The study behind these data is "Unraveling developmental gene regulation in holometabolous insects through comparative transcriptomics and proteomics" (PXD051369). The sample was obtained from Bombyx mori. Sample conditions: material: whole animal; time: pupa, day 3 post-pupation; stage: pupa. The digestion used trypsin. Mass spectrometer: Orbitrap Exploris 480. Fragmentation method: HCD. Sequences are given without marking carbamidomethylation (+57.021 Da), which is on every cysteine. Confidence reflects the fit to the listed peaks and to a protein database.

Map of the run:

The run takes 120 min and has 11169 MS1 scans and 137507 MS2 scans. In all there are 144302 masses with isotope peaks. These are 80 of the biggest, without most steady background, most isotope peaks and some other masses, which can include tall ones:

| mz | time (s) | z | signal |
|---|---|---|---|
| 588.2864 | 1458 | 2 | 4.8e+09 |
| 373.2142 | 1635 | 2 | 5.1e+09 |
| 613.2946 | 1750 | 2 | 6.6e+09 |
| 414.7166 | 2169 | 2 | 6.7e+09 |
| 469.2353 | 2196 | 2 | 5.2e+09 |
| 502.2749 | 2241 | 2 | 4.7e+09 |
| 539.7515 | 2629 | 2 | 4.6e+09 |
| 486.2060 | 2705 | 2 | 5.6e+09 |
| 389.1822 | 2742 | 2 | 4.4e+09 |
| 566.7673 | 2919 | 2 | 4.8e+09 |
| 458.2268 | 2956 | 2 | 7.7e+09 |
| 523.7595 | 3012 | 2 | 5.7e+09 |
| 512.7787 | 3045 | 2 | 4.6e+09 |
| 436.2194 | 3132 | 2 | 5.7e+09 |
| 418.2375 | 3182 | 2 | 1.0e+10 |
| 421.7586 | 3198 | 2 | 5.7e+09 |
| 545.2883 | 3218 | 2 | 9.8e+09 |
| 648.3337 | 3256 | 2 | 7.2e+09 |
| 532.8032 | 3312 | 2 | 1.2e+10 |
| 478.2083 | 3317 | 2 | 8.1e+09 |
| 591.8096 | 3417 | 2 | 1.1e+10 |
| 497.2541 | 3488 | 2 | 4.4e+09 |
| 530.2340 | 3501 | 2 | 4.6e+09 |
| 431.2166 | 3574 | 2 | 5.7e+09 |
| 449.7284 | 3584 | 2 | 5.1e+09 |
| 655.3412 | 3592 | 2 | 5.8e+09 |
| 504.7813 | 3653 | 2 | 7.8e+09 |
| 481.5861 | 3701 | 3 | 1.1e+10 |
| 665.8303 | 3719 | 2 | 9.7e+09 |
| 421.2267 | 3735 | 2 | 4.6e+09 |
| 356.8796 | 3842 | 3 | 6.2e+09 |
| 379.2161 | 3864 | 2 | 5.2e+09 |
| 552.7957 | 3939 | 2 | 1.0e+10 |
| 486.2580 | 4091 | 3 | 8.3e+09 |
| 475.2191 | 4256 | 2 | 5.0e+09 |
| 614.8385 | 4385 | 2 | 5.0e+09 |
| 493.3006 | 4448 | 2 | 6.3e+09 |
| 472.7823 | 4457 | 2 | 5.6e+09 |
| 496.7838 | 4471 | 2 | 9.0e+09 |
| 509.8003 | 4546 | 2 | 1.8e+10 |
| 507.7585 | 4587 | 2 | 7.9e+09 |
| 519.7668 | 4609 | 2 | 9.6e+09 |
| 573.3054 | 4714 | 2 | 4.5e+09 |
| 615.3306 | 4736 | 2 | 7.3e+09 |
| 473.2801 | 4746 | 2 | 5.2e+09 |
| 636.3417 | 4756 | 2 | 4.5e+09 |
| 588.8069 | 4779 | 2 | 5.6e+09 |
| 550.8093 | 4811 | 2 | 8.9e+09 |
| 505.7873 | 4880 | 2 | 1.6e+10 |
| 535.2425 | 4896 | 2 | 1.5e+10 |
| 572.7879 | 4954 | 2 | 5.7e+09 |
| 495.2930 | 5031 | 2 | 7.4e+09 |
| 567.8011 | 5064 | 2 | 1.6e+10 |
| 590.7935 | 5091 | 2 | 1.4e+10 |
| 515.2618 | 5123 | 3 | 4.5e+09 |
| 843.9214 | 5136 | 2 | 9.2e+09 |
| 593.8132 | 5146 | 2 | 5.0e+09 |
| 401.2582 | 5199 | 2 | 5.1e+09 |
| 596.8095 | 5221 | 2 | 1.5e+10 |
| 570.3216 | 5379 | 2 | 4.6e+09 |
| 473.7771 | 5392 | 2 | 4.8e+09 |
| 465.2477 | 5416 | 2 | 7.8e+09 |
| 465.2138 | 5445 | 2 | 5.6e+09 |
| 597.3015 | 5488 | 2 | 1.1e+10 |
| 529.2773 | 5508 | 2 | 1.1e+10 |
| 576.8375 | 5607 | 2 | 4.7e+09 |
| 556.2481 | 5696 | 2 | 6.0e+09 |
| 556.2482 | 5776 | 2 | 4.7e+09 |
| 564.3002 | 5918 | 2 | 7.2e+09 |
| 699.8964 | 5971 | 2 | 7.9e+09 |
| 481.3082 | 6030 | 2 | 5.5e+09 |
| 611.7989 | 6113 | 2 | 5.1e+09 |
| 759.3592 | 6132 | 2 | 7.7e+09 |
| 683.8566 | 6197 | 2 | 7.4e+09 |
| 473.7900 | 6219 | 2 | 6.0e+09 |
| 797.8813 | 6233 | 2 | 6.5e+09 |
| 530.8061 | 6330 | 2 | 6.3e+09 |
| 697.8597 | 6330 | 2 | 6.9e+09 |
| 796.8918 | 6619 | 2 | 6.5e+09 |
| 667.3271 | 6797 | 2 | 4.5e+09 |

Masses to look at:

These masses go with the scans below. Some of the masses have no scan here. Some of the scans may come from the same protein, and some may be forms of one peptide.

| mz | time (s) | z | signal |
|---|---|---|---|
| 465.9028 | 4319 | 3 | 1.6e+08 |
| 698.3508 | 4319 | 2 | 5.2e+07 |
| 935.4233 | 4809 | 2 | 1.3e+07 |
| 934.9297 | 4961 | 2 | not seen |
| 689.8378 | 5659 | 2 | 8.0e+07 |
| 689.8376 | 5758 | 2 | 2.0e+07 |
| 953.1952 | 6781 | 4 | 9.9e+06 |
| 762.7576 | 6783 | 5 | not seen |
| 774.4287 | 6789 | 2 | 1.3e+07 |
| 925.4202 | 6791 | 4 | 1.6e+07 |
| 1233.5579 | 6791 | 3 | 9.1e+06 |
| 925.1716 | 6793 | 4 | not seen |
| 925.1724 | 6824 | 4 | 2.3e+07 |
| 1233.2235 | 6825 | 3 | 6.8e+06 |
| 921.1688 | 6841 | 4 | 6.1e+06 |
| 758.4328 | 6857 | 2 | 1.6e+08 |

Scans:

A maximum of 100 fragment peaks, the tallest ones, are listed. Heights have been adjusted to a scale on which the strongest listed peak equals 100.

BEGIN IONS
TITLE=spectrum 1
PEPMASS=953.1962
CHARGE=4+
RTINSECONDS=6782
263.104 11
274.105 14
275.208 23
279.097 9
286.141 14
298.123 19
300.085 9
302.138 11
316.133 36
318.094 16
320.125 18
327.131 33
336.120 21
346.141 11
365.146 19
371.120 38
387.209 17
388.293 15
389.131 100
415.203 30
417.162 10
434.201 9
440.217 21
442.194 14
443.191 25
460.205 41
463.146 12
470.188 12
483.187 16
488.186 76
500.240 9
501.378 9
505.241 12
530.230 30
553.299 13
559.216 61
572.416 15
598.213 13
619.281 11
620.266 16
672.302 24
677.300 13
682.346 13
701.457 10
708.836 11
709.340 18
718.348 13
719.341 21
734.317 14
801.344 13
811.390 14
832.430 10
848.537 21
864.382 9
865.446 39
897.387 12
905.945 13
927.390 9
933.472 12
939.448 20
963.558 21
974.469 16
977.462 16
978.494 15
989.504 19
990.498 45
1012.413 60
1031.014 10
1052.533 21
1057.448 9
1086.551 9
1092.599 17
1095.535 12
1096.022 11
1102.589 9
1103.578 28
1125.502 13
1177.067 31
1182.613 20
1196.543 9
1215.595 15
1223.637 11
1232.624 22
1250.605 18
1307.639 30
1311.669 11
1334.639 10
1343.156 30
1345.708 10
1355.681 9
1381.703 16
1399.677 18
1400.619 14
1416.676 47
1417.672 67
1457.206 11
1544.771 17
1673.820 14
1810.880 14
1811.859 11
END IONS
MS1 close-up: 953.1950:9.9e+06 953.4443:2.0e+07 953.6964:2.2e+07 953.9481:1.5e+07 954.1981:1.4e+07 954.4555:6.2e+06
Match: SPMVDFGYDIANFYEIHHEYGTMEDFEALLKK
Certainty: 99%
Fragment assignments: 275.208 y_2, 388.293 y_3, 501.378 y_4, 572.416 y_5, 701.457 y_6, 848.537 y_7, 963.558 y_8, 1092.599 y_9, 1223.637 y_10, 1381.703 y_12, 1544.771 y_13, 1673.820 y_14, 1810.880 y_15, 905.945 y_15++, 974.469 y_16++, 1031.014 y_17++, 1095.535 y_18++, 1177.067 y_19++, 1250.605 y_20++, 1307.639 y_21++, 1343.156 y_22++, 1399.677 y_23++, 933.472 y_23+++, 1457.206 y_24++, 316.133 b_3, 415.203 b_4, 530.230 b_5, 677.300 b_6, 734.317 b_7, 897.387 b_8, 1012.413 b_9, 1125.502 b_10, 1196.543 b_11, 682.346 y_12-H2O++, 1334.639 y_22-NH3++, 298.123 b_3-H2O, 387.209 a_4, 320.125 int. DFG, 336.120 int. GYD, 483.187 int. DFGY

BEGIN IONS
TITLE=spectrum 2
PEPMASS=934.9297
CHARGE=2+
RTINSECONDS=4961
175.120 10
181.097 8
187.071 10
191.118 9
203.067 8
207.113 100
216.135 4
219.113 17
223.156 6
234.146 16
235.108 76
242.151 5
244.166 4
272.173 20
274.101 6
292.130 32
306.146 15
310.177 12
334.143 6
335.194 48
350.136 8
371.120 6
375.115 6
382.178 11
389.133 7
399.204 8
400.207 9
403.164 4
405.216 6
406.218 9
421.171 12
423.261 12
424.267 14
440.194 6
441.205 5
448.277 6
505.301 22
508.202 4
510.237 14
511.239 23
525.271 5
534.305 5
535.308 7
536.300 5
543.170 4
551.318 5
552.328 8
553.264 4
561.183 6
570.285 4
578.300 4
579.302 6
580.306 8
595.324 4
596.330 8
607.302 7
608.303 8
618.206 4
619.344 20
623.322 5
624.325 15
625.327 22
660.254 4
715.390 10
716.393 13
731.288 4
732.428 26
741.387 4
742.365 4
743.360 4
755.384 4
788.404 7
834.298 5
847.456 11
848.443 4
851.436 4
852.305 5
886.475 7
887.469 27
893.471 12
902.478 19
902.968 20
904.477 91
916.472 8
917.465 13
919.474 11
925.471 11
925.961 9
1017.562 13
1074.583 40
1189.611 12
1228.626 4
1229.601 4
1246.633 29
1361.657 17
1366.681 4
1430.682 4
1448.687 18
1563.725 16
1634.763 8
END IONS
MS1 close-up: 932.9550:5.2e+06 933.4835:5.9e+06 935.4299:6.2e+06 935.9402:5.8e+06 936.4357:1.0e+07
Match: SFADSDGDGIGDLNGITSK
Certainty: 99%
Fragment assignments: 234.146 y_2, 335.194 y_3, 448.277 y_4, 505.301 y_5, 619.344 y_6, 732.428 y_7, 847.456 y_8, 904.477 y_9, 1017.562 y_10, 1074.583 y_11, 1189.611 y_12, 1246.633 y_13, 1361.657 y_14, 1448.687 y_15, 1563.725 y_16, 1634.763 y_17, 235.108 b_2, 306.146 b_3, 421.171 b_4, 508.202 b_5, 852.305 b_9, 216.135 y_2-H2O, 886.475 y_9-H2O, 1228.626 y_13-H2O, 1229.601 y_13-NH3, 1430.682 y_15-H2O, 403.164 b_4-H2O, 834.298 b_9-H2O, 207.113 a_2, 187.071 int. AD, 191.118 int. FA-CO, 203.067 int. DS, 219.113 int. FA, 334.143 int. FAD, 375.115 int. DSDG, 389.133 int. ADSD

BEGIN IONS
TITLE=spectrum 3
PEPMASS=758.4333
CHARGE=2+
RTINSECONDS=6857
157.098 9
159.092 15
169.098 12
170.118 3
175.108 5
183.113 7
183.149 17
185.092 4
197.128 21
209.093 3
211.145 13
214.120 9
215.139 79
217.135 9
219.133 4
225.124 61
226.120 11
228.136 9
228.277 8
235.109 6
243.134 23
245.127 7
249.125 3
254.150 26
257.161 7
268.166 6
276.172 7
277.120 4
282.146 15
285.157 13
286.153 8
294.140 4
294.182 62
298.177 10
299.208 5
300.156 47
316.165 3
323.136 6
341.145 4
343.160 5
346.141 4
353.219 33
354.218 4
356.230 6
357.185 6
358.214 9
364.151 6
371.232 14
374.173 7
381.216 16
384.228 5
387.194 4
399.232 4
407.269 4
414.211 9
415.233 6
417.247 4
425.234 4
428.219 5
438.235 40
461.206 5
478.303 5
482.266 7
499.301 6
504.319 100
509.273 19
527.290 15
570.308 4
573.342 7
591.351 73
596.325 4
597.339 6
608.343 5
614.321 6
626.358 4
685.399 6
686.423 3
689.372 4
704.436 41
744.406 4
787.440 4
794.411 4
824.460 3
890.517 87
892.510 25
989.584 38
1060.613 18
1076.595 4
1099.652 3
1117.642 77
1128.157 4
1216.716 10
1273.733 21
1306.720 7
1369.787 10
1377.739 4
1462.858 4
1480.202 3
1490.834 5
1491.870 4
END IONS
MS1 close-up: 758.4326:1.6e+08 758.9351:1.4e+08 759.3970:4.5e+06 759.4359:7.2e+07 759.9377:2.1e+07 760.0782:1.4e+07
Match: ELGVGAVWLSPIFK
Certainty: 99%
Fragment assignments: 294.182 y_2, 407.269 y_3, 504.319 y_4, 591.351 y_5, 704.436 y_6, 890.517 y_7, 989.584 y_8, 1060.613 y_9, 1117.642 y_10, 1216.716 y_11, 1273.733 y_12, 243.134 b_2, 300.156 b_3, 626.358 b_7, 276.172 y_2-H2O, 573.342 y_5-H2O, 686.423 y_6-H2O, 1369.787 y_13-NH3, 685.399 y_13-NH3++, 225.124 b_2-H2O, 282.146 b_3-H2O, 381.216 b_4-H2O, 438.235 b_5-H2O, 509.273 b_6-H2O, 608.343 b_7-H2O, 215.139 a_2, 157.098 int. GV, 183.149 int. PI-CO, 185.092 int. SP, 211.145 int. PI, 214.120 int. GVG, 228.136 int. VGA, 285.157 int. GVGA, 286.153 int. VW, 298.177 int. LSP, 358.214 int. PIF, 414.211 int. GAVW, 159.092 imm. W

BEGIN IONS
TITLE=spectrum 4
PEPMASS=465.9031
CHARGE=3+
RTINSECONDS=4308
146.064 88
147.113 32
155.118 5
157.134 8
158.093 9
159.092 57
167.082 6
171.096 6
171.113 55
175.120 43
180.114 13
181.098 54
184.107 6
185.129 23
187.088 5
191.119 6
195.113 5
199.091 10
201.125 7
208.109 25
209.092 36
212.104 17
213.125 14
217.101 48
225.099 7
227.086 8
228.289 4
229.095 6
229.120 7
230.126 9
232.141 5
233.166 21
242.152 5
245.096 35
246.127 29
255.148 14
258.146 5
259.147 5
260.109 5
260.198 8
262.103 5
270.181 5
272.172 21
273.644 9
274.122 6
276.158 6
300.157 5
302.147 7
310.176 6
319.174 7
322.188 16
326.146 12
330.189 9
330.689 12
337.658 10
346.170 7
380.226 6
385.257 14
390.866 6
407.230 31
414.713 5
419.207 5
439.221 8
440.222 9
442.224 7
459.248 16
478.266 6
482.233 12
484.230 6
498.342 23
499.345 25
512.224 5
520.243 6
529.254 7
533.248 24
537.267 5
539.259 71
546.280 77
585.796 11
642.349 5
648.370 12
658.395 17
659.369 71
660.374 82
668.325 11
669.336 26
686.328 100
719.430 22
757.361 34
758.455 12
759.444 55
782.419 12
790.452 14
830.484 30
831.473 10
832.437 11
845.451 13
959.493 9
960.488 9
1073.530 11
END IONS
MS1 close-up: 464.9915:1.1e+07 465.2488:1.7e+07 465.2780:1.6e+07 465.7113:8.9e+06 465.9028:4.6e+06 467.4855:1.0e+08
Match: QPPNNWLSHFR
Certainty: 99%
Fragment assignments: 175.120 y_1, 322.188 y_2, 459.248 y_3, 230.126 y_3++, 546.280 y_4, 273.644 y_4++, 659.369 y_5, 330.189 y_5++, 845.451 y_6, 959.493 y_7, 1073.530 y_8, 537.267 y_8++, 585.796 y_9++, 390.866 y_9+++, 158.093 y_1-NH3, 442.224 y_3-NH3, 529.254 y_4-NH3, 414.713 y_6-NH3++, 208.109 b_2-H2O, 209.092 b_2-NH3, 419.207 b_4-H2O, 533.248 b_5-H2O, 326.146 int. PNN, 512.224 int. PNNW, 159.092 imm. W

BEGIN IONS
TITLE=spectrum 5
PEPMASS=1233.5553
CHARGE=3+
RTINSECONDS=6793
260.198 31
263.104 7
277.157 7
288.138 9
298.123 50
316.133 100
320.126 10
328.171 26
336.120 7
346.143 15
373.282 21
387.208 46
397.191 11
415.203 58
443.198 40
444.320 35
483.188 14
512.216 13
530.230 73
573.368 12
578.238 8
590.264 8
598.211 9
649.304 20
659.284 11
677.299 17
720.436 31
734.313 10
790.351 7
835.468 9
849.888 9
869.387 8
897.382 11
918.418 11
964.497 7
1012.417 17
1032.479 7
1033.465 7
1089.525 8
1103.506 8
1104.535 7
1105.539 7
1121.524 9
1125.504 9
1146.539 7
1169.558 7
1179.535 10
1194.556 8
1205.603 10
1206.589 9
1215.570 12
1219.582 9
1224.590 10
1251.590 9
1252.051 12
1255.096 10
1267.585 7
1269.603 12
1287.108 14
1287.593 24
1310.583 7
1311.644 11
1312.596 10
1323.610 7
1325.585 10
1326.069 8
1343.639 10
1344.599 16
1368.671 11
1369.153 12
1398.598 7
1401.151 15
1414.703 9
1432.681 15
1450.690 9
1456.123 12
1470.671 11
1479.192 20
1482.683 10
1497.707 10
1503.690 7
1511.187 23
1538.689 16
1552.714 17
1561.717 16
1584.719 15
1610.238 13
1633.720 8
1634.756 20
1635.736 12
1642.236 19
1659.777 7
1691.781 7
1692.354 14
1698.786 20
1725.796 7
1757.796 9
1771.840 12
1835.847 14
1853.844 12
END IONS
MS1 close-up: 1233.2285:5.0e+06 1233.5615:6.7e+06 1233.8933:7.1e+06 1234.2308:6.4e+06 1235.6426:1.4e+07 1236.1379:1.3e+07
Match: SPMVDFGYDIANFYEIHHEYGTM(+15.99)EDFEALLK selected as M+1
Certainty: 99%
Fragment assignments: 260.198 y_2, 373.282 y_3, 444.320 y_4, 573.368 y_5, 720.436 y_6, 835.468 y_7, 964.497 y_8, 1269.603 y_11, 1432.681 y_12, 1561.717 y_13, 1698.786 y_14, 849.888 y_14++, 1835.847 y_15, 918.418 y_15++, 1194.556 y_19++, 1251.590 y_20++, 1287.108 y_21++, 1343.639 y_22++, 1401.151 y_23++, 1482.683 y_24++, 1511.187 y_25++, 1584.719 y_26++, 1642.236 y_27++, 1691.781 y_28++, 316.133 b_3, 415.203 b_4, 530.230 b_5, 677.299 b_6, 734.313 b_7, 897.382 b_8, 1012.417 b_9, 1125.504 b_10, 1310.583 b_12, 1368.671 y_12-CH4SO, 1771.840 y_15-CH4SO, 1219.582 y_20-CH4SO++, 1255.096 y_21-CH4SO++, 1311.644 y_22-CH4SO++, 1369.153 y_23-CH4SO++, 1450.690 y_24-CH4SO++, 1479.192 y_25-CH4SO++, 1610.238 y_27-CH4SO++, 1633.720 y_27-NH3++, 1659.777 y_28-CH4SO++, 298.123 b_3-H2O, 397.191 b_4-H2O, 512.216 b_5-H2O, 659.284 b_6-H2O, 288.138 a_3, 387.208 a_4, 649.304 a_6, 869.387 a_8, 263.104 int. DF, 320.126 int. DFG, 328.171 int. PMV, 336.120 int. GYD, 346.143 int. MVD, 443.198 int. PMVD, 483.188 int. DFGY, 590.264 int. PMVDF

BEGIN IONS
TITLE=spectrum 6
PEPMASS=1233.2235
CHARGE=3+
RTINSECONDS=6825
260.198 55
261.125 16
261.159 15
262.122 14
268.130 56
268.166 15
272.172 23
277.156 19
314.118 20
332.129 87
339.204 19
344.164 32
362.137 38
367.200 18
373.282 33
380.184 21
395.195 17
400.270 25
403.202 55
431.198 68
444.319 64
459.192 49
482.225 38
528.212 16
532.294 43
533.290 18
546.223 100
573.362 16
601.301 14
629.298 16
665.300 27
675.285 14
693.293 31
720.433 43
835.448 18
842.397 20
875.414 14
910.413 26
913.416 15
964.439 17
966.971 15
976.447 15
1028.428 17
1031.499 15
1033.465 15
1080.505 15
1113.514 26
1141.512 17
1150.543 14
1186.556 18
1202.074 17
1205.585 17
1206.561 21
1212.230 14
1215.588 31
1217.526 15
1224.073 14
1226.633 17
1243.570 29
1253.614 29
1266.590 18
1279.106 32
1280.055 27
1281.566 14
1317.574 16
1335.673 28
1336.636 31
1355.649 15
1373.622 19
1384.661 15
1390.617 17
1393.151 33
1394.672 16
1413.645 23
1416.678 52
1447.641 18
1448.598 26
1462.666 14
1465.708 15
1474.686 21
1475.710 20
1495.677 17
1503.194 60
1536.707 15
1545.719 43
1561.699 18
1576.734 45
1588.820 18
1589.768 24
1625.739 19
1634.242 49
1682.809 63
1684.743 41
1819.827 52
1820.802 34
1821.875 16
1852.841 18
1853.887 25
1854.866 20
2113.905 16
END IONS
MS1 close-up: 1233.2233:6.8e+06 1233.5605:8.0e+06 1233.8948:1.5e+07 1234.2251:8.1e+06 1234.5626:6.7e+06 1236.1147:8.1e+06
Match: SPM(+15.99)VDFGYDIANFYEIHHEYGTMEDFEALLK
Certainty: 99%
Fragment assignments: 260.198 y_2, 373.282 y_3, 444.319 y_4, 573.362 y_5, 720.433 y_6, 1253.614 y_11, 1416.678 y_12, 1545.719 y_13, 1819.827 y_15, 910.413 y_15++, 966.971 y_16++, 1031.499 y_17++, 1186.556 y_19++, 1243.570 y_20++, 1279.106 y_21++, 1393.151 y_23++, 1474.686 y_24++, 1503.194 y_25++, 1576.734 y_26++, 1634.242 y_27++, 332.129 b_3, 431.198 b_4, 546.223 b_5, 693.293 b_6, 1141.512 b_19++, 1625.739 y_27-NH3++, 268.130 b_3-CH4SO, 314.118 b_3-H2O, 367.200 b_4-CH4SO, 482.225 b_5-CH4SO, 528.212 b_5-H2O, 629.298 b_6-CH4SO, 675.285 b_6-H2O, 403.202 a_4, 665.300 a_6, 262.122 int. NF, 344.164 int. PM(+15.99)V, 362.137 int. M(+15.99)VD, 459.192 int. PM(+15.99)VD

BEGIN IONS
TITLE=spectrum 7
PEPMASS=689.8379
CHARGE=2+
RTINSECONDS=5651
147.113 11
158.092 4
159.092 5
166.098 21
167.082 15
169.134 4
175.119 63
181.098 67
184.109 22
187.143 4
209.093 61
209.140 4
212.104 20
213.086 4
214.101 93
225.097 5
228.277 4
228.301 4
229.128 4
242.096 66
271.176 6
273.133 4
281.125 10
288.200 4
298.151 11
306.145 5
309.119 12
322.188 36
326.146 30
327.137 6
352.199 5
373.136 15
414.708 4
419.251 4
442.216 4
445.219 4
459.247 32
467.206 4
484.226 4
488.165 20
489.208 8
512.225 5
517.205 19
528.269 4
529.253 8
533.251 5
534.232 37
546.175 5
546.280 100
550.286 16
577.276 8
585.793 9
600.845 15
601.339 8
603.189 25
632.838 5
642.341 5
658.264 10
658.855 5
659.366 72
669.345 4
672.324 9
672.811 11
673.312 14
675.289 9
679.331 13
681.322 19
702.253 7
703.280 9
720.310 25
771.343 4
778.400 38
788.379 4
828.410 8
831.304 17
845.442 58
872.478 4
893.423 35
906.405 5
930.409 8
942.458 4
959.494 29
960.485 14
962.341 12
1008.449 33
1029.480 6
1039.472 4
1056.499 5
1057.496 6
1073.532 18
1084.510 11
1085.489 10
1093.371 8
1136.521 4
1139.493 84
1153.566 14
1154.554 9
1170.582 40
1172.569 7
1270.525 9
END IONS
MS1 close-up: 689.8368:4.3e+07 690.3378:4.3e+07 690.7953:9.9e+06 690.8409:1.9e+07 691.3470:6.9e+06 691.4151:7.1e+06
Relative to scan 4, this peptide measures about 17.03 Da lighter. Shared peaks include scan 4's y_2, y_3, y_4, y_5, y_6, y_7, y_8 and y_9++.
Match: (-17.03)-QPPNNWLSHFR
Certainty: 99%
Fragment assignments: 175.119 y_1, 322.188 y_2, 459.247 y_3, 546.280 y_4, 659.366 y_5, 845.442 y_6, 959.494 y_7, 1073.532 y_8, 1170.582 y_9, 585.793 y_9++, 209.093 b_2, 306.145 b_3, 534.232 b_5, 720.310 b_6, 1057.496 b_9, 529.253 b_9++, 158.092 y_1-NH3, 442.216 y_3-NH3, 528.269 y_4-H2O, 642.341 y_5-NH3, 828.410 y_6-NH3, 414.708 y_6-NH3++, 942.458 y_7-NH3, 1056.499 y_8-NH3, 1153.566 y_9-NH3, 577.276 y_9-NH3++, 517.205 b_5-NH3, 703.280 b_6-NH3, 1039.472 b_9-H2O, 181.098 a_2, 681.322 precursor-NH3++, 184.109 int. PN-CO, 212.104 int. PN, 225.097 int. SH, 326.146 int. PNN, 512.225 int. PNNW, 159.092 imm. W

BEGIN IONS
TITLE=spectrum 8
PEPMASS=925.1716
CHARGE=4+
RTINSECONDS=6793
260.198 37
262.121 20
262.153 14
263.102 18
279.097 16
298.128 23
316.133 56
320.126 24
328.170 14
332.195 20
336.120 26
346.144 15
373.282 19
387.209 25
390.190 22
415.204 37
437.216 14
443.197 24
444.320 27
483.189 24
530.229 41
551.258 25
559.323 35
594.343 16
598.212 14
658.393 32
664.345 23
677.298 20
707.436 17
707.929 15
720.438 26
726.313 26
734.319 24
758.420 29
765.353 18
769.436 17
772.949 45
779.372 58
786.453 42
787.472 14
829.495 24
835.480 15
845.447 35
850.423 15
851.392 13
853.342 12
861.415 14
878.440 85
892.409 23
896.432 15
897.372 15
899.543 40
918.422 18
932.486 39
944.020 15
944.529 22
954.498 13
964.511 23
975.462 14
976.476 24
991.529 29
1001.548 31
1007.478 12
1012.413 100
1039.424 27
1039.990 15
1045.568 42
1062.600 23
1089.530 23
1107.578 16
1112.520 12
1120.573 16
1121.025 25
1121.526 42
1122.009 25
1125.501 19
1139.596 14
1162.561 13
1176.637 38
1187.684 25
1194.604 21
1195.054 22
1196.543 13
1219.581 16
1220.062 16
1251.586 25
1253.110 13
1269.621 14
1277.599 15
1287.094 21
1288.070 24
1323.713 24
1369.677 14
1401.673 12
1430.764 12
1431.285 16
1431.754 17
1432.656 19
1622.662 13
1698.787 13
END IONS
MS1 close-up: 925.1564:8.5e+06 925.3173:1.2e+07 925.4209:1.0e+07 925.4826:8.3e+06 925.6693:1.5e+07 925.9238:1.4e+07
The same neutral mass as scan 6, in a different charge state. A modification may sit on another residue here, which would move the fragments between the two sites. The peaks in common include scan 6's y_2, y_3, y_4 and y_6.
Match: SPMVDFGYDIANFYEIHHEYGTM(+15.99)EDFEALLK
Certainty: 99%
Fragment assignments: 260.198 y_2, 373.282 y_3, 444.320 y_4, 720.438 y_6, 964.511 y_8, 1269.621 y_11, 1432.656 y_12, 1698.787 y_14, 918.422 y_15++, 1121.025 y_18++, 1251.586 y_20++, 1287.094 y_21++, 316.133 b_3, 415.204 b_4, 530.229 b_5, 677.298 b_6, 734.319 b_7, 897.372 b_8, 1012.413 b_9, 1125.501 b_10, 1196.543 b_11, 1112.520 y_18-NH3++, 1219.581 y_20-CH4SO++, 298.128 b_3-H2O, 387.209 a_4, 320.126 int. DFG, 328.170 int. PMV, 336.120 int. GYD, 346.144 int. MVD, 443.197 int. PMVD, 483.189 int. DFGY, 1121.526 y_18++ isotope

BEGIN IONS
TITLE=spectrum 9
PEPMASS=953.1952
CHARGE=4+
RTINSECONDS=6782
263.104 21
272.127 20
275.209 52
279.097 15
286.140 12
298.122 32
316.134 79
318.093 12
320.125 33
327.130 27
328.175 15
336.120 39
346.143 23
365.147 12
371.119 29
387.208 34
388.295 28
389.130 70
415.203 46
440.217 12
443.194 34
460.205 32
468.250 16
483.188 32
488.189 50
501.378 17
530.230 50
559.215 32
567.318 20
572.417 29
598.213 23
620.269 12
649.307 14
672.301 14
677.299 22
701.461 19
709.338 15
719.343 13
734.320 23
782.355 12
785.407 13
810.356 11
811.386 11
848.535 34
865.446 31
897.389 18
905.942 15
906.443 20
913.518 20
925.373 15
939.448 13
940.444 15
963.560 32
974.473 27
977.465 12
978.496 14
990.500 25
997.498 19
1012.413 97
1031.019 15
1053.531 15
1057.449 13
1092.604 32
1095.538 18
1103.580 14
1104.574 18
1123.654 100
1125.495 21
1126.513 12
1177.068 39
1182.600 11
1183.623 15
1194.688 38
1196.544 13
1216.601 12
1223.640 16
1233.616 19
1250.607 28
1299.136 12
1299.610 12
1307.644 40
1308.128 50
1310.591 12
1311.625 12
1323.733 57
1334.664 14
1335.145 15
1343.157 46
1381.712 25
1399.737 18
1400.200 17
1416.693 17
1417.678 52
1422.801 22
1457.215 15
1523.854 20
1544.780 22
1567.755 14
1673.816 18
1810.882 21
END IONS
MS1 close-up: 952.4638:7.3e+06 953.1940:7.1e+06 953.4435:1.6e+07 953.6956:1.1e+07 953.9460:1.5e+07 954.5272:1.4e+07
The same precursor as scan 1 and at about the same time. The peaks in common include scan 1's y_16++, y_17++, y_18++, y_19++, y_20++, y_21++, y_22++ and y_24++.
Match: SPMVDFGYDIANFYEIHHEYGTMEDFEALLKK
Certainty: 98%
Fragment assignments: 275.209 y_2, 388.295 y_3, 501.378 y_4, 572.417 y_5, 701.461 y_6, 848.535 y_7, 963.560 y_8, 1092.604 y_9, 1223.640 y_10, 1381.712 y_12, 1544.780 y_13, 1673.816 y_14, 1810.882 y_15, 905.942 y_15++, 974.473 y_16++, 1031.019 y_17++, 1095.538 y_18++, 1177.068 y_19++, 1250.607 y_20++, 1307.644 y_21++, 1343.157 y_22++, 1457.215 y_24++, 316.134 b_3, 415.203 b_4, 530.230 b_5, 677.299 b_6, 734.320 b_7, 897.389 b_8, 1012.413 b_9, 1125.495 b_10, 1196.544 b_11, 1310.591 b_12, 810.356 b_20+++, 298.122 b_3-H2O, 387.208 a_4, 649.307 a_6, 263.104 int. DF, 279.097 int. YD, 320.125 int. DFG, 336.120 int. GYD, 346.143 int. MVD, 483.188 int. DFGY, 906.443 y_15++ isotope

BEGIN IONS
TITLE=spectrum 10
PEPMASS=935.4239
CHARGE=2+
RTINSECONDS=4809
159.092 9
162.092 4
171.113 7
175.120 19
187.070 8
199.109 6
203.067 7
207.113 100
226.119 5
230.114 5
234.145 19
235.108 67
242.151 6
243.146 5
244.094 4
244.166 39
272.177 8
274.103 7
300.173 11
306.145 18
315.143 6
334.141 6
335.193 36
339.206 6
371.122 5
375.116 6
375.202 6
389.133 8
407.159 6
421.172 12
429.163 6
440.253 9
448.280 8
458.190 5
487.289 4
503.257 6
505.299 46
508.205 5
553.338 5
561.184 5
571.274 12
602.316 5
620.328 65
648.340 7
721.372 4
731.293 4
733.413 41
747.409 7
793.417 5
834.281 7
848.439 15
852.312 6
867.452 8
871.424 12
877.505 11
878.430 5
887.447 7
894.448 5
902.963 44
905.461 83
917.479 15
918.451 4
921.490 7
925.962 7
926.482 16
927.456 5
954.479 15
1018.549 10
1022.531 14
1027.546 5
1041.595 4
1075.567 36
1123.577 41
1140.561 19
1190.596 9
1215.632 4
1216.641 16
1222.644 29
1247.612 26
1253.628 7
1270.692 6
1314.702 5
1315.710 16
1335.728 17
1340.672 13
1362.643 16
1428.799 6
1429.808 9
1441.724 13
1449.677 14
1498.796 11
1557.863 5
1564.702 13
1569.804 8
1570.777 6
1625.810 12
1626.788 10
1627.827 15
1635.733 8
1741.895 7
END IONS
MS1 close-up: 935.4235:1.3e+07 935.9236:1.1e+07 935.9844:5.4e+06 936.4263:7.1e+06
Against scan 2, the neutral mass is about 0.99 Da heavier. Recurring here: scan 2's b_3, b_4, b_5, b_9, y_2, y_3, y_4 and y_5. Shifted by that mass: scan 2's y_6 to 620.328, y_7 to 733.413, y_8 to 848.439, y_9 to 905.461, y_10 to 1018.549.
Match: SFADSDGDGIGDLN(+0.98)GITSK
Certainty: 99%
Fragment assignments: 234.145 y_2, 335.193 y_3, 448.280 y_4, 505.299 y_5, 620.328 y_6, 733.413 y_7, 848.439 y_8, 905.461 y_9, 1018.549 y_10, 1075.567 y_11, 1190.596 y_12, 1247.612 y_13, 1362.643 y_14, 1449.677 y_15, 1564.702 y_16, 1635.733 y_17, 235.108 b_2, 306.145 b_3, 421.172 b_4, 508.205 b_5, 852.312 b_9, 487.289 y_5-H2O, 602.316 y_6-H2O, 887.447 y_9-H2O, 207.113 a_2, 171.113 int. GI, 187.070 int. AD, 203.067 int. DS, 274.103 int. ADS, 334.141 int. FAD, 375.116 int. DSDG, 389.133 int. ADSD

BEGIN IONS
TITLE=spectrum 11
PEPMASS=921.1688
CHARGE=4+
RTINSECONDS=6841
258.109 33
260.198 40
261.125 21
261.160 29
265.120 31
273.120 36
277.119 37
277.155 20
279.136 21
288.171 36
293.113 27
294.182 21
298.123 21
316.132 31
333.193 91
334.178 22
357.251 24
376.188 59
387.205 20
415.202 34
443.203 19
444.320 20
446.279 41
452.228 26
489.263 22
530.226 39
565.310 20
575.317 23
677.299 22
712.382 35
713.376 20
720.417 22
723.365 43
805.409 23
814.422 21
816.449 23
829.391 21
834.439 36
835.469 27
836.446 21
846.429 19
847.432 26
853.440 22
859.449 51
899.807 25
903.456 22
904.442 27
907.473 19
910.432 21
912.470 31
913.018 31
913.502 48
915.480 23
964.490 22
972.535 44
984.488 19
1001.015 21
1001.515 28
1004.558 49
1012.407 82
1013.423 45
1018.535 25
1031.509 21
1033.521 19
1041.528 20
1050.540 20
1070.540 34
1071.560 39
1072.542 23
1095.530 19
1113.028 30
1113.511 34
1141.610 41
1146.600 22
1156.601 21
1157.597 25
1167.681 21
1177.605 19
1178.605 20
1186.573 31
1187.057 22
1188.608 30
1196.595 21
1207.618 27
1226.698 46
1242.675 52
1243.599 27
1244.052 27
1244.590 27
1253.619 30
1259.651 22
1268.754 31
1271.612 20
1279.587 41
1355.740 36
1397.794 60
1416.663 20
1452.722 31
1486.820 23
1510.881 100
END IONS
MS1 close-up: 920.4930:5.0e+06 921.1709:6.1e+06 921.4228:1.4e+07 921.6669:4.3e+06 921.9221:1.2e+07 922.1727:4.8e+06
Compared with scan 6, the neutral mass is about 16.00 Da lighter. Recurring here: scan 6's y_2, y_4, y_6, y_11, y_12 and y_15++. Shifted by that mass: scan 6's b_3 to 316.132, b_4 to 415.202, b_5 to 530.226, b_6 to 677.299.
Match: SPMVDFGYDIANFYEIHHEYGTMEDFEALLK
Certainty: 99%
Fragment assignments: 260.198 y_2, 444.320 y_4, 720.417 y_6, 835.469 y_7, 964.490 y_8, 1095.530 y_9, 1196.595 y_10, 1253.619 y_11, 1416.663 y_12, 910.432 y_15++, 1113.028 y_18++, 829.391 y_20+++, 316.132 b_3, 415.202 b_4, 530.226 b_5, 677.299 b_6, 1012.407 b_9, 298.123 b_3-H2O, 387.205 a_4

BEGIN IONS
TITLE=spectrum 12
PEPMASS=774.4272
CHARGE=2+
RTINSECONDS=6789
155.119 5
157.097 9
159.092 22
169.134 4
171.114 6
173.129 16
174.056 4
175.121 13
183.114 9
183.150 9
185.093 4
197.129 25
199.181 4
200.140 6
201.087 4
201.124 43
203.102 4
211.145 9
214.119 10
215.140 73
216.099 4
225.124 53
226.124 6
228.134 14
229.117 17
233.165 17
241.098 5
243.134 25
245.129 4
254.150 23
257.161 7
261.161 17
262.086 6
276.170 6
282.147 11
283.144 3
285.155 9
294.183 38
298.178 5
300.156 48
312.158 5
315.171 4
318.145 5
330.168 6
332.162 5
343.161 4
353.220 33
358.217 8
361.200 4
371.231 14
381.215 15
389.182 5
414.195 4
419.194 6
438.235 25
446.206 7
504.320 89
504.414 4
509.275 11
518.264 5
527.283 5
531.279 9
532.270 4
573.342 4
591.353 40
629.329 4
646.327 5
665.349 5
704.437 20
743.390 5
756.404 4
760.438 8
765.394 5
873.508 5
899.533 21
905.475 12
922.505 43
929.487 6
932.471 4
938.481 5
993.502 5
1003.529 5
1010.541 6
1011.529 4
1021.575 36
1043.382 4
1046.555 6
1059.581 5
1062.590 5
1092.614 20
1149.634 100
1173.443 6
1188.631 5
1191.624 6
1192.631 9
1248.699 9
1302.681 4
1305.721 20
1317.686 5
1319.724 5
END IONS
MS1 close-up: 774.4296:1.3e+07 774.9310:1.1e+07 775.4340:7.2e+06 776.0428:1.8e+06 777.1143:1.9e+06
Relative to scan 3, this peptide measures about 31.99 Da heavier. Shared peaks include scan 3's b_2, b_3, y_2, y_4, y_5 and y_6. Shifted by that mass: that scan's y_7 to 922.505, y_8 to 1021.575, y_9 to 1092.614, y_10 to 1149.634, y_11 to 1248.699.
Match: ELGVGAVW(+31.99)LSPIFK
Certainty: 90%
Fragment assignments: 294.183 y_2, 504.320 y_4, 591.353 y_5, 704.437 y_6, 922.505 y_7, 1021.575 y_8, 1092.614 y_9, 1149.634 y_10, 1248.699 y_11, 1305.721 y_12, 243.134 b_2, 300.156 b_3, 527.283 b_6, 276.170 y_2-H2O, 573.342 y_5-H2O, 905.475 y_7-NH3, 225.124 b_2-H2O, 282.147 b_3-H2O, 381.215 b_4-H2O, 438.235 b_5-H2O, 509.275 b_6-H2O, 215.140 a_2, 157.097 int. GV, 171.114 int. LG, 173.129 int. LS-CO, 183.114 int. LS-H2O, 183.150 int. PI-CO, 185.093 int. SP, 201.124 int. LS, 211.145 int. PI, 214.119 int. GVG, 228.134 int. VGA, 233.165 int. IF-CO, 261.161 int. IF, 285.155 int. GVGA, 298.178 int. LSP, 318.145 int. VW(+31.99), 332.162 int. W(+31.99)L, 358.217 int. PIF, 389.182 int. AVW(+31.99), 419.194 int. W(+31.99)LS, 446.206 int. GAVW(+31.99), 518.264 int. VW(+31.99)LS, 159.092 imm. W

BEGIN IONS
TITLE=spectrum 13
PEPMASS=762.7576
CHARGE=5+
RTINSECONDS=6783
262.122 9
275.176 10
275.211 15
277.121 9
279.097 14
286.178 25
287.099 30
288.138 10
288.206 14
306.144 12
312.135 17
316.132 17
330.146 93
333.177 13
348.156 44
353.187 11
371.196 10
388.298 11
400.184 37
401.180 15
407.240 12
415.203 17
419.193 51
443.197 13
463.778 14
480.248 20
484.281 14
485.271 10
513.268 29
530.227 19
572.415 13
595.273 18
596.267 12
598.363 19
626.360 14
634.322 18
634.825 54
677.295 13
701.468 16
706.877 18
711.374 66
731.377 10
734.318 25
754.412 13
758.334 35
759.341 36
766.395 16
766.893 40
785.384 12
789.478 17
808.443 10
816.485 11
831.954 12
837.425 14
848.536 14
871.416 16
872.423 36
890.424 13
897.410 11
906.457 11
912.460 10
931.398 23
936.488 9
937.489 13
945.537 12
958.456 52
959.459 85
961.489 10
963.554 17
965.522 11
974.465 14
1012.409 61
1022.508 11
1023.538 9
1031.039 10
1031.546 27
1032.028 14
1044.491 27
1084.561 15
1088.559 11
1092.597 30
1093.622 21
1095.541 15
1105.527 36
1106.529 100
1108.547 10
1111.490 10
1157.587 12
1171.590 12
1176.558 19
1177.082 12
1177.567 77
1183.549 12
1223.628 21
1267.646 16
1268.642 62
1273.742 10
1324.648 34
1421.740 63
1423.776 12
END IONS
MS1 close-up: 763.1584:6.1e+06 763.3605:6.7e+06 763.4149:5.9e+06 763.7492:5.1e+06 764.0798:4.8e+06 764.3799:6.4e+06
The same neutral mass as scan 9, in a different charge state and at about the same time. Shared peaks include scan 9's y_6, y_7, y_8, y_9, y_10, y_16++, y_18++ and y_19++.
Match: SPMVDFGYDIANFYEIHHEYGTMEDFEALLKK
Certainty: 99%
Fragment assignments: 275.211 y_2, 388.298 y_3, 572.415 y_5, 701.468 y_6, 848.536 y_7, 963.554 y_8, 1092.597 y_9, 1223.628 y_10, 837.425 y_14++, 974.465 y_16++, 1095.541 y_18++, 1177.082 y_19++, 316.132 b_3, 415.203 b_4, 530.227 b_5, 677.295 b_6, 734.318 b_7, 1012.409 b_9, 945.537 y_8-H2O, 897.410 y_15-NH3++, 1022.508 y_17-NH3++, 288.138 a_3, 759.341 precursor-NH3^5

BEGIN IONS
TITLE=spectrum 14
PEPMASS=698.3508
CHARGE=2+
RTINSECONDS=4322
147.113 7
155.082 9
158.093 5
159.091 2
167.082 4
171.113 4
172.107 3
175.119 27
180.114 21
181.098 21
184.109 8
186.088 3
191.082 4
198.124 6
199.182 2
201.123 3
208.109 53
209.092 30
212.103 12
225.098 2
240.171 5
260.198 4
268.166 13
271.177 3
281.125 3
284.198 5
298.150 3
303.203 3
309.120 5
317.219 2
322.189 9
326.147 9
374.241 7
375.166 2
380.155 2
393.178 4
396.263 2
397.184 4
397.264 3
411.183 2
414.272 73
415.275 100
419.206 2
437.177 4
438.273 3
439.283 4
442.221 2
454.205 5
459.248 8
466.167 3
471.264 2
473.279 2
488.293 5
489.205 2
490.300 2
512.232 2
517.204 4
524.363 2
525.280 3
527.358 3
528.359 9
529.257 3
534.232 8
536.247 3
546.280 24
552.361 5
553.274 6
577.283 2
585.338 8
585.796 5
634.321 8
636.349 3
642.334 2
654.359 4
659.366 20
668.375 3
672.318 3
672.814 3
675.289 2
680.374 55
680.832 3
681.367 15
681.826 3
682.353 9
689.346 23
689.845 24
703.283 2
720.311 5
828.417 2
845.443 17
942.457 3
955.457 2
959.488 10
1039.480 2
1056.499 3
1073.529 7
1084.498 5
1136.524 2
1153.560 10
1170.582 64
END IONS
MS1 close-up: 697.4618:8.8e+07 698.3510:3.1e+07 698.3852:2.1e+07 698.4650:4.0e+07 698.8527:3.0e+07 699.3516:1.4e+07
The same neutral mass as scan 4, in a different charge state and at about the same time. Shared peaks include that scan's y_2, y_3, y_4, y_5, y_6, y_7, y_8 and y_9++.
Match: QPPNNWLSHFR
Certainty: 99%
Fragment assignments: 175.119 y_1, 322.189 y_2, 459.248 y_3, 546.280 y_4, 659.366 y_5, 845.443 y_6, 959.488 y_7, 1073.529 y_8, 1170.582 y_9, 585.796 y_9++, 634.321 y_10++, 158.093 y_1-NH3, 442.221 y_3-NH3, 529.257 y_4-NH3, 642.334 y_5-NH3, 828.417 y_6-NH3, 942.457 y_7-NH3, 1153.560 y_9-NH3, 577.283 y_9-NH3++, 208.109 b_2-H2O, 209.092 b_2-NH3, 419.206 b_4-H2O, 534.232 b_5-NH3, 720.311 b_6-NH3, 1056.499 b_9-H2O, 198.124 a_2, 689.346 precursor-H2O++, 184.109 int. PN-CO, 201.123 int. LS, 212.103 int. PN, 225.098 int. SH, 326.147 int. PNN, 159.091 imm. W, 689.845 precursor-H2O++ isotope

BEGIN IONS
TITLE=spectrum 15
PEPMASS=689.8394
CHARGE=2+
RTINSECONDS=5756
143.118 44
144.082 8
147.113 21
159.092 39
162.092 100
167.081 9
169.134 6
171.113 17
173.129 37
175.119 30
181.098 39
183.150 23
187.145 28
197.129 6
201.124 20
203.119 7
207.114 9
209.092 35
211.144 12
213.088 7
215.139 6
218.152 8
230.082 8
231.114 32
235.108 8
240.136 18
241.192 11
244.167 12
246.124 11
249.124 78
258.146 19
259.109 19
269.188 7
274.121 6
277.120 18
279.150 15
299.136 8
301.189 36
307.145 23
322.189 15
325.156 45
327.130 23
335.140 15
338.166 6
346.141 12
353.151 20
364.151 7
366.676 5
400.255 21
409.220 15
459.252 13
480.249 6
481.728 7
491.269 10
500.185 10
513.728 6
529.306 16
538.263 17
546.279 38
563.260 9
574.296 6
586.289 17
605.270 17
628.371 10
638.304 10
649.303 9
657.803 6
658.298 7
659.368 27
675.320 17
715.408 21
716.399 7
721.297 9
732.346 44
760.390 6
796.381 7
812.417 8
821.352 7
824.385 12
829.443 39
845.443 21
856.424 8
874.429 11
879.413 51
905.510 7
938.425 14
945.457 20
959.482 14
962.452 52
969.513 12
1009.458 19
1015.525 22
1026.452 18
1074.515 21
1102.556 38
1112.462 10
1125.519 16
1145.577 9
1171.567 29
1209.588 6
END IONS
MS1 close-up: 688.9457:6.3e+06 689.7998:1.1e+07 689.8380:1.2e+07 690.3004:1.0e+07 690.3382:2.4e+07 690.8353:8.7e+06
The same precursor as scan 7, but 2 min later. The peaks in common include scan 7's b_2, y_1, y_2, y_3, y_4, y_5, y_6 and y_7.
Match: (-17.03)-QPPNNWLSHFR
Certainty: 99%
Fragment assignments: 175.119 y_1, 322.189 y_2, 459.252 y_3, 546.279 y_4, 659.368 y_5, 845.443 y_6, 959.482 y_7, 480.249 y_7++, 209.092 b_2, 181.098 a_2, 159.092 imm. W

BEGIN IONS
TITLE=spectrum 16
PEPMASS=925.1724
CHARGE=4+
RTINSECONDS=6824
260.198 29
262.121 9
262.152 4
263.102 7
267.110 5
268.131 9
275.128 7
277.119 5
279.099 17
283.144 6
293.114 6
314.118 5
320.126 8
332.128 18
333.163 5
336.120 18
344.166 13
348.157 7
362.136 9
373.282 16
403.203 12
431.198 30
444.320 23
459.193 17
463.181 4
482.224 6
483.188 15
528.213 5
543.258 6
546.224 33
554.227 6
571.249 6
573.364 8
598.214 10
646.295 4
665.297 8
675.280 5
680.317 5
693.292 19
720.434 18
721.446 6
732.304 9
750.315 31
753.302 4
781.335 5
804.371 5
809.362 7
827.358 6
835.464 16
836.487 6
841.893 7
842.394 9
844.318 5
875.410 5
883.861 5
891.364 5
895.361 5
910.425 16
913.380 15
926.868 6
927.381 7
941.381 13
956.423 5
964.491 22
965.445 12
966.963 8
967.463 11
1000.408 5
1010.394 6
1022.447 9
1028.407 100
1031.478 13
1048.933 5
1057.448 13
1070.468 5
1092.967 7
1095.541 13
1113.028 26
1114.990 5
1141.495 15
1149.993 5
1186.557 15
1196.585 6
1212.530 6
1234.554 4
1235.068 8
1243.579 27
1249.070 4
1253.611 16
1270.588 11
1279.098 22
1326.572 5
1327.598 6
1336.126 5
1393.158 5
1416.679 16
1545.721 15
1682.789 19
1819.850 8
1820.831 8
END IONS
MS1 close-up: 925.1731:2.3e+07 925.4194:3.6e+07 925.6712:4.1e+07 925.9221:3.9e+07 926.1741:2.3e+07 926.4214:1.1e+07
The same precursor as scan 8. A modification may sit on another residue here, which would move the fragments between the two sites. The peaks in common include that scan's y_2, y_3, y_4, y_6 and y_8.
Match: SPM(+15.99)VDFGYDIANFYEIHHEYGTMEDFEALLK
Certainty: 95%
Fragment assignments: 260.198 y_2, 373.282 y_3, 444.320 y_4, 573.364 y_5, 720.434 y_6, 835.464 y_7, 964.491 y_8, 1095.541 y_9, 1196.585 y_10, 1253.611 y_11, 1416.679 y_12, 1545.721 y_13, 1682.789 y_14, 841.893 y_14++, 1819.850 y_15, 910.425 y_15++, 966.963 y_16++, 1031.478 y_17++, 1113.028 y_18++, 1186.557 y_19++, 1243.579 y_20++, 1279.098 y_21++, 1393.158 y_23++, 842.394 y_28++++, 332.128 b_3, 431.198 b_4, 546.224 b_5, 693.292 b_6, 750.315 b_7, 913.380 b_8, 1028.407 b_9, 1141.495 b_10, 1212.530 b_11, 1326.572 b_12, 1234.554 y_20-H2O++, 1235.068 y_20-NH3++, 1270.588 y_21-NH3++, 268.131 b_3-CH4SO, 314.118 b_3-H2O, 482.224 b_5-CH4SO, 528.213 b_5-H2O, 675.280 b_6-H2O, 732.304 b_7-H2O, 895.361 b_8-H2O, 1010.394 b_9-H2O, 403.203 a_4, 665.297 a_6, 1000.408 a_9, 262.121 int. NF, 263.102 int. DF, 267.110 int. HE, 275.128 int. HH, 277.119 int. FE, 279.099 int. YD, 293.114 int. YE, 320.126 int. DFG, 336.120 int. GYD, 344.166 int. PM(+15.99)V, 348.157 int. FEA, 459.193 int. PM(+15.99)VD, 463.181 int. DFEA, 483.188 int. DFGY, 543.258 int. YEIH, 554.227 int. NFYE, 967.463 y_16++ isotope

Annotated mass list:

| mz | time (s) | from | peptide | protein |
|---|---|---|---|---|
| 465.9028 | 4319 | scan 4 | QPPNNWLSHFR | BmMal1 |
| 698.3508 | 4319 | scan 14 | QPPNNWLSHFR | BmMal1 |
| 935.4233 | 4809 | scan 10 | SFADSDGDGIGDLN(+0.98)GITSK | BmMal1 |
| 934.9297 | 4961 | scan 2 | SFADSDGDGIGDLNGITSK | BmMal1 |
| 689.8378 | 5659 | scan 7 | (-17.03)-QPPNNWLSHFR | BmMal1 |
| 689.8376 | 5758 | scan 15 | (-17.03)-QPPNNWLSHFR | BmMal1 |
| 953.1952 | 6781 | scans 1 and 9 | SPMVDFGYDIANFYEIHHEYGTMEDFEALLKK | BmMal1 |
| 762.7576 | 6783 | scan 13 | SPMVDFGYDIANFYEIHHEYGTMEDFEALLKK | BmMal1 |
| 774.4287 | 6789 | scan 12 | ELGVGAVW(+31.99)LSPIFK | BmMal1 |
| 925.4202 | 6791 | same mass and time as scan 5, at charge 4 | SPMVDFGYDIANFYEIHHEYGTM(+15.99)EDFEALLK selected as M+1 | BmMal1 |
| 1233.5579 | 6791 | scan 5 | SPMVDFGYDIANFYEIHHEYGTM(+15.99)EDFEALLK selected as M+1 | BmMal1 |
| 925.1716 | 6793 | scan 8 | SPMVDFGYDIANFYEIHHEYGTM(+15.99)EDFEALLK | BmMal1 |
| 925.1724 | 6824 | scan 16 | SPM(+15.99)VDFGYDIANFYEIHHEYGTMEDFEALLK | BmMal1 |
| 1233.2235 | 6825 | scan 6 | SPM(+15.99)VDFGYDIANFYEIHHEYGTMEDFEALLK | BmMal1 |
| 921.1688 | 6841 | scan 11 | SPMVDFGYDIANFYEIHHEYGTMEDFEALLK | BmMal1 |
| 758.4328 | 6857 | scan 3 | ELGVGAVWLSPIFK | BmMal1 |

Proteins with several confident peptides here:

- Scans 1, 2, 3, 4, 5, 6, 7, 8, 9, 10, 11, 12, 13, 14, 15 and 16: 5 peptides of alpha-glucosidase (BmMal1, H9J0L9). These scans cover residues 40-58, 64-109 and 161-171 of its 579 residues.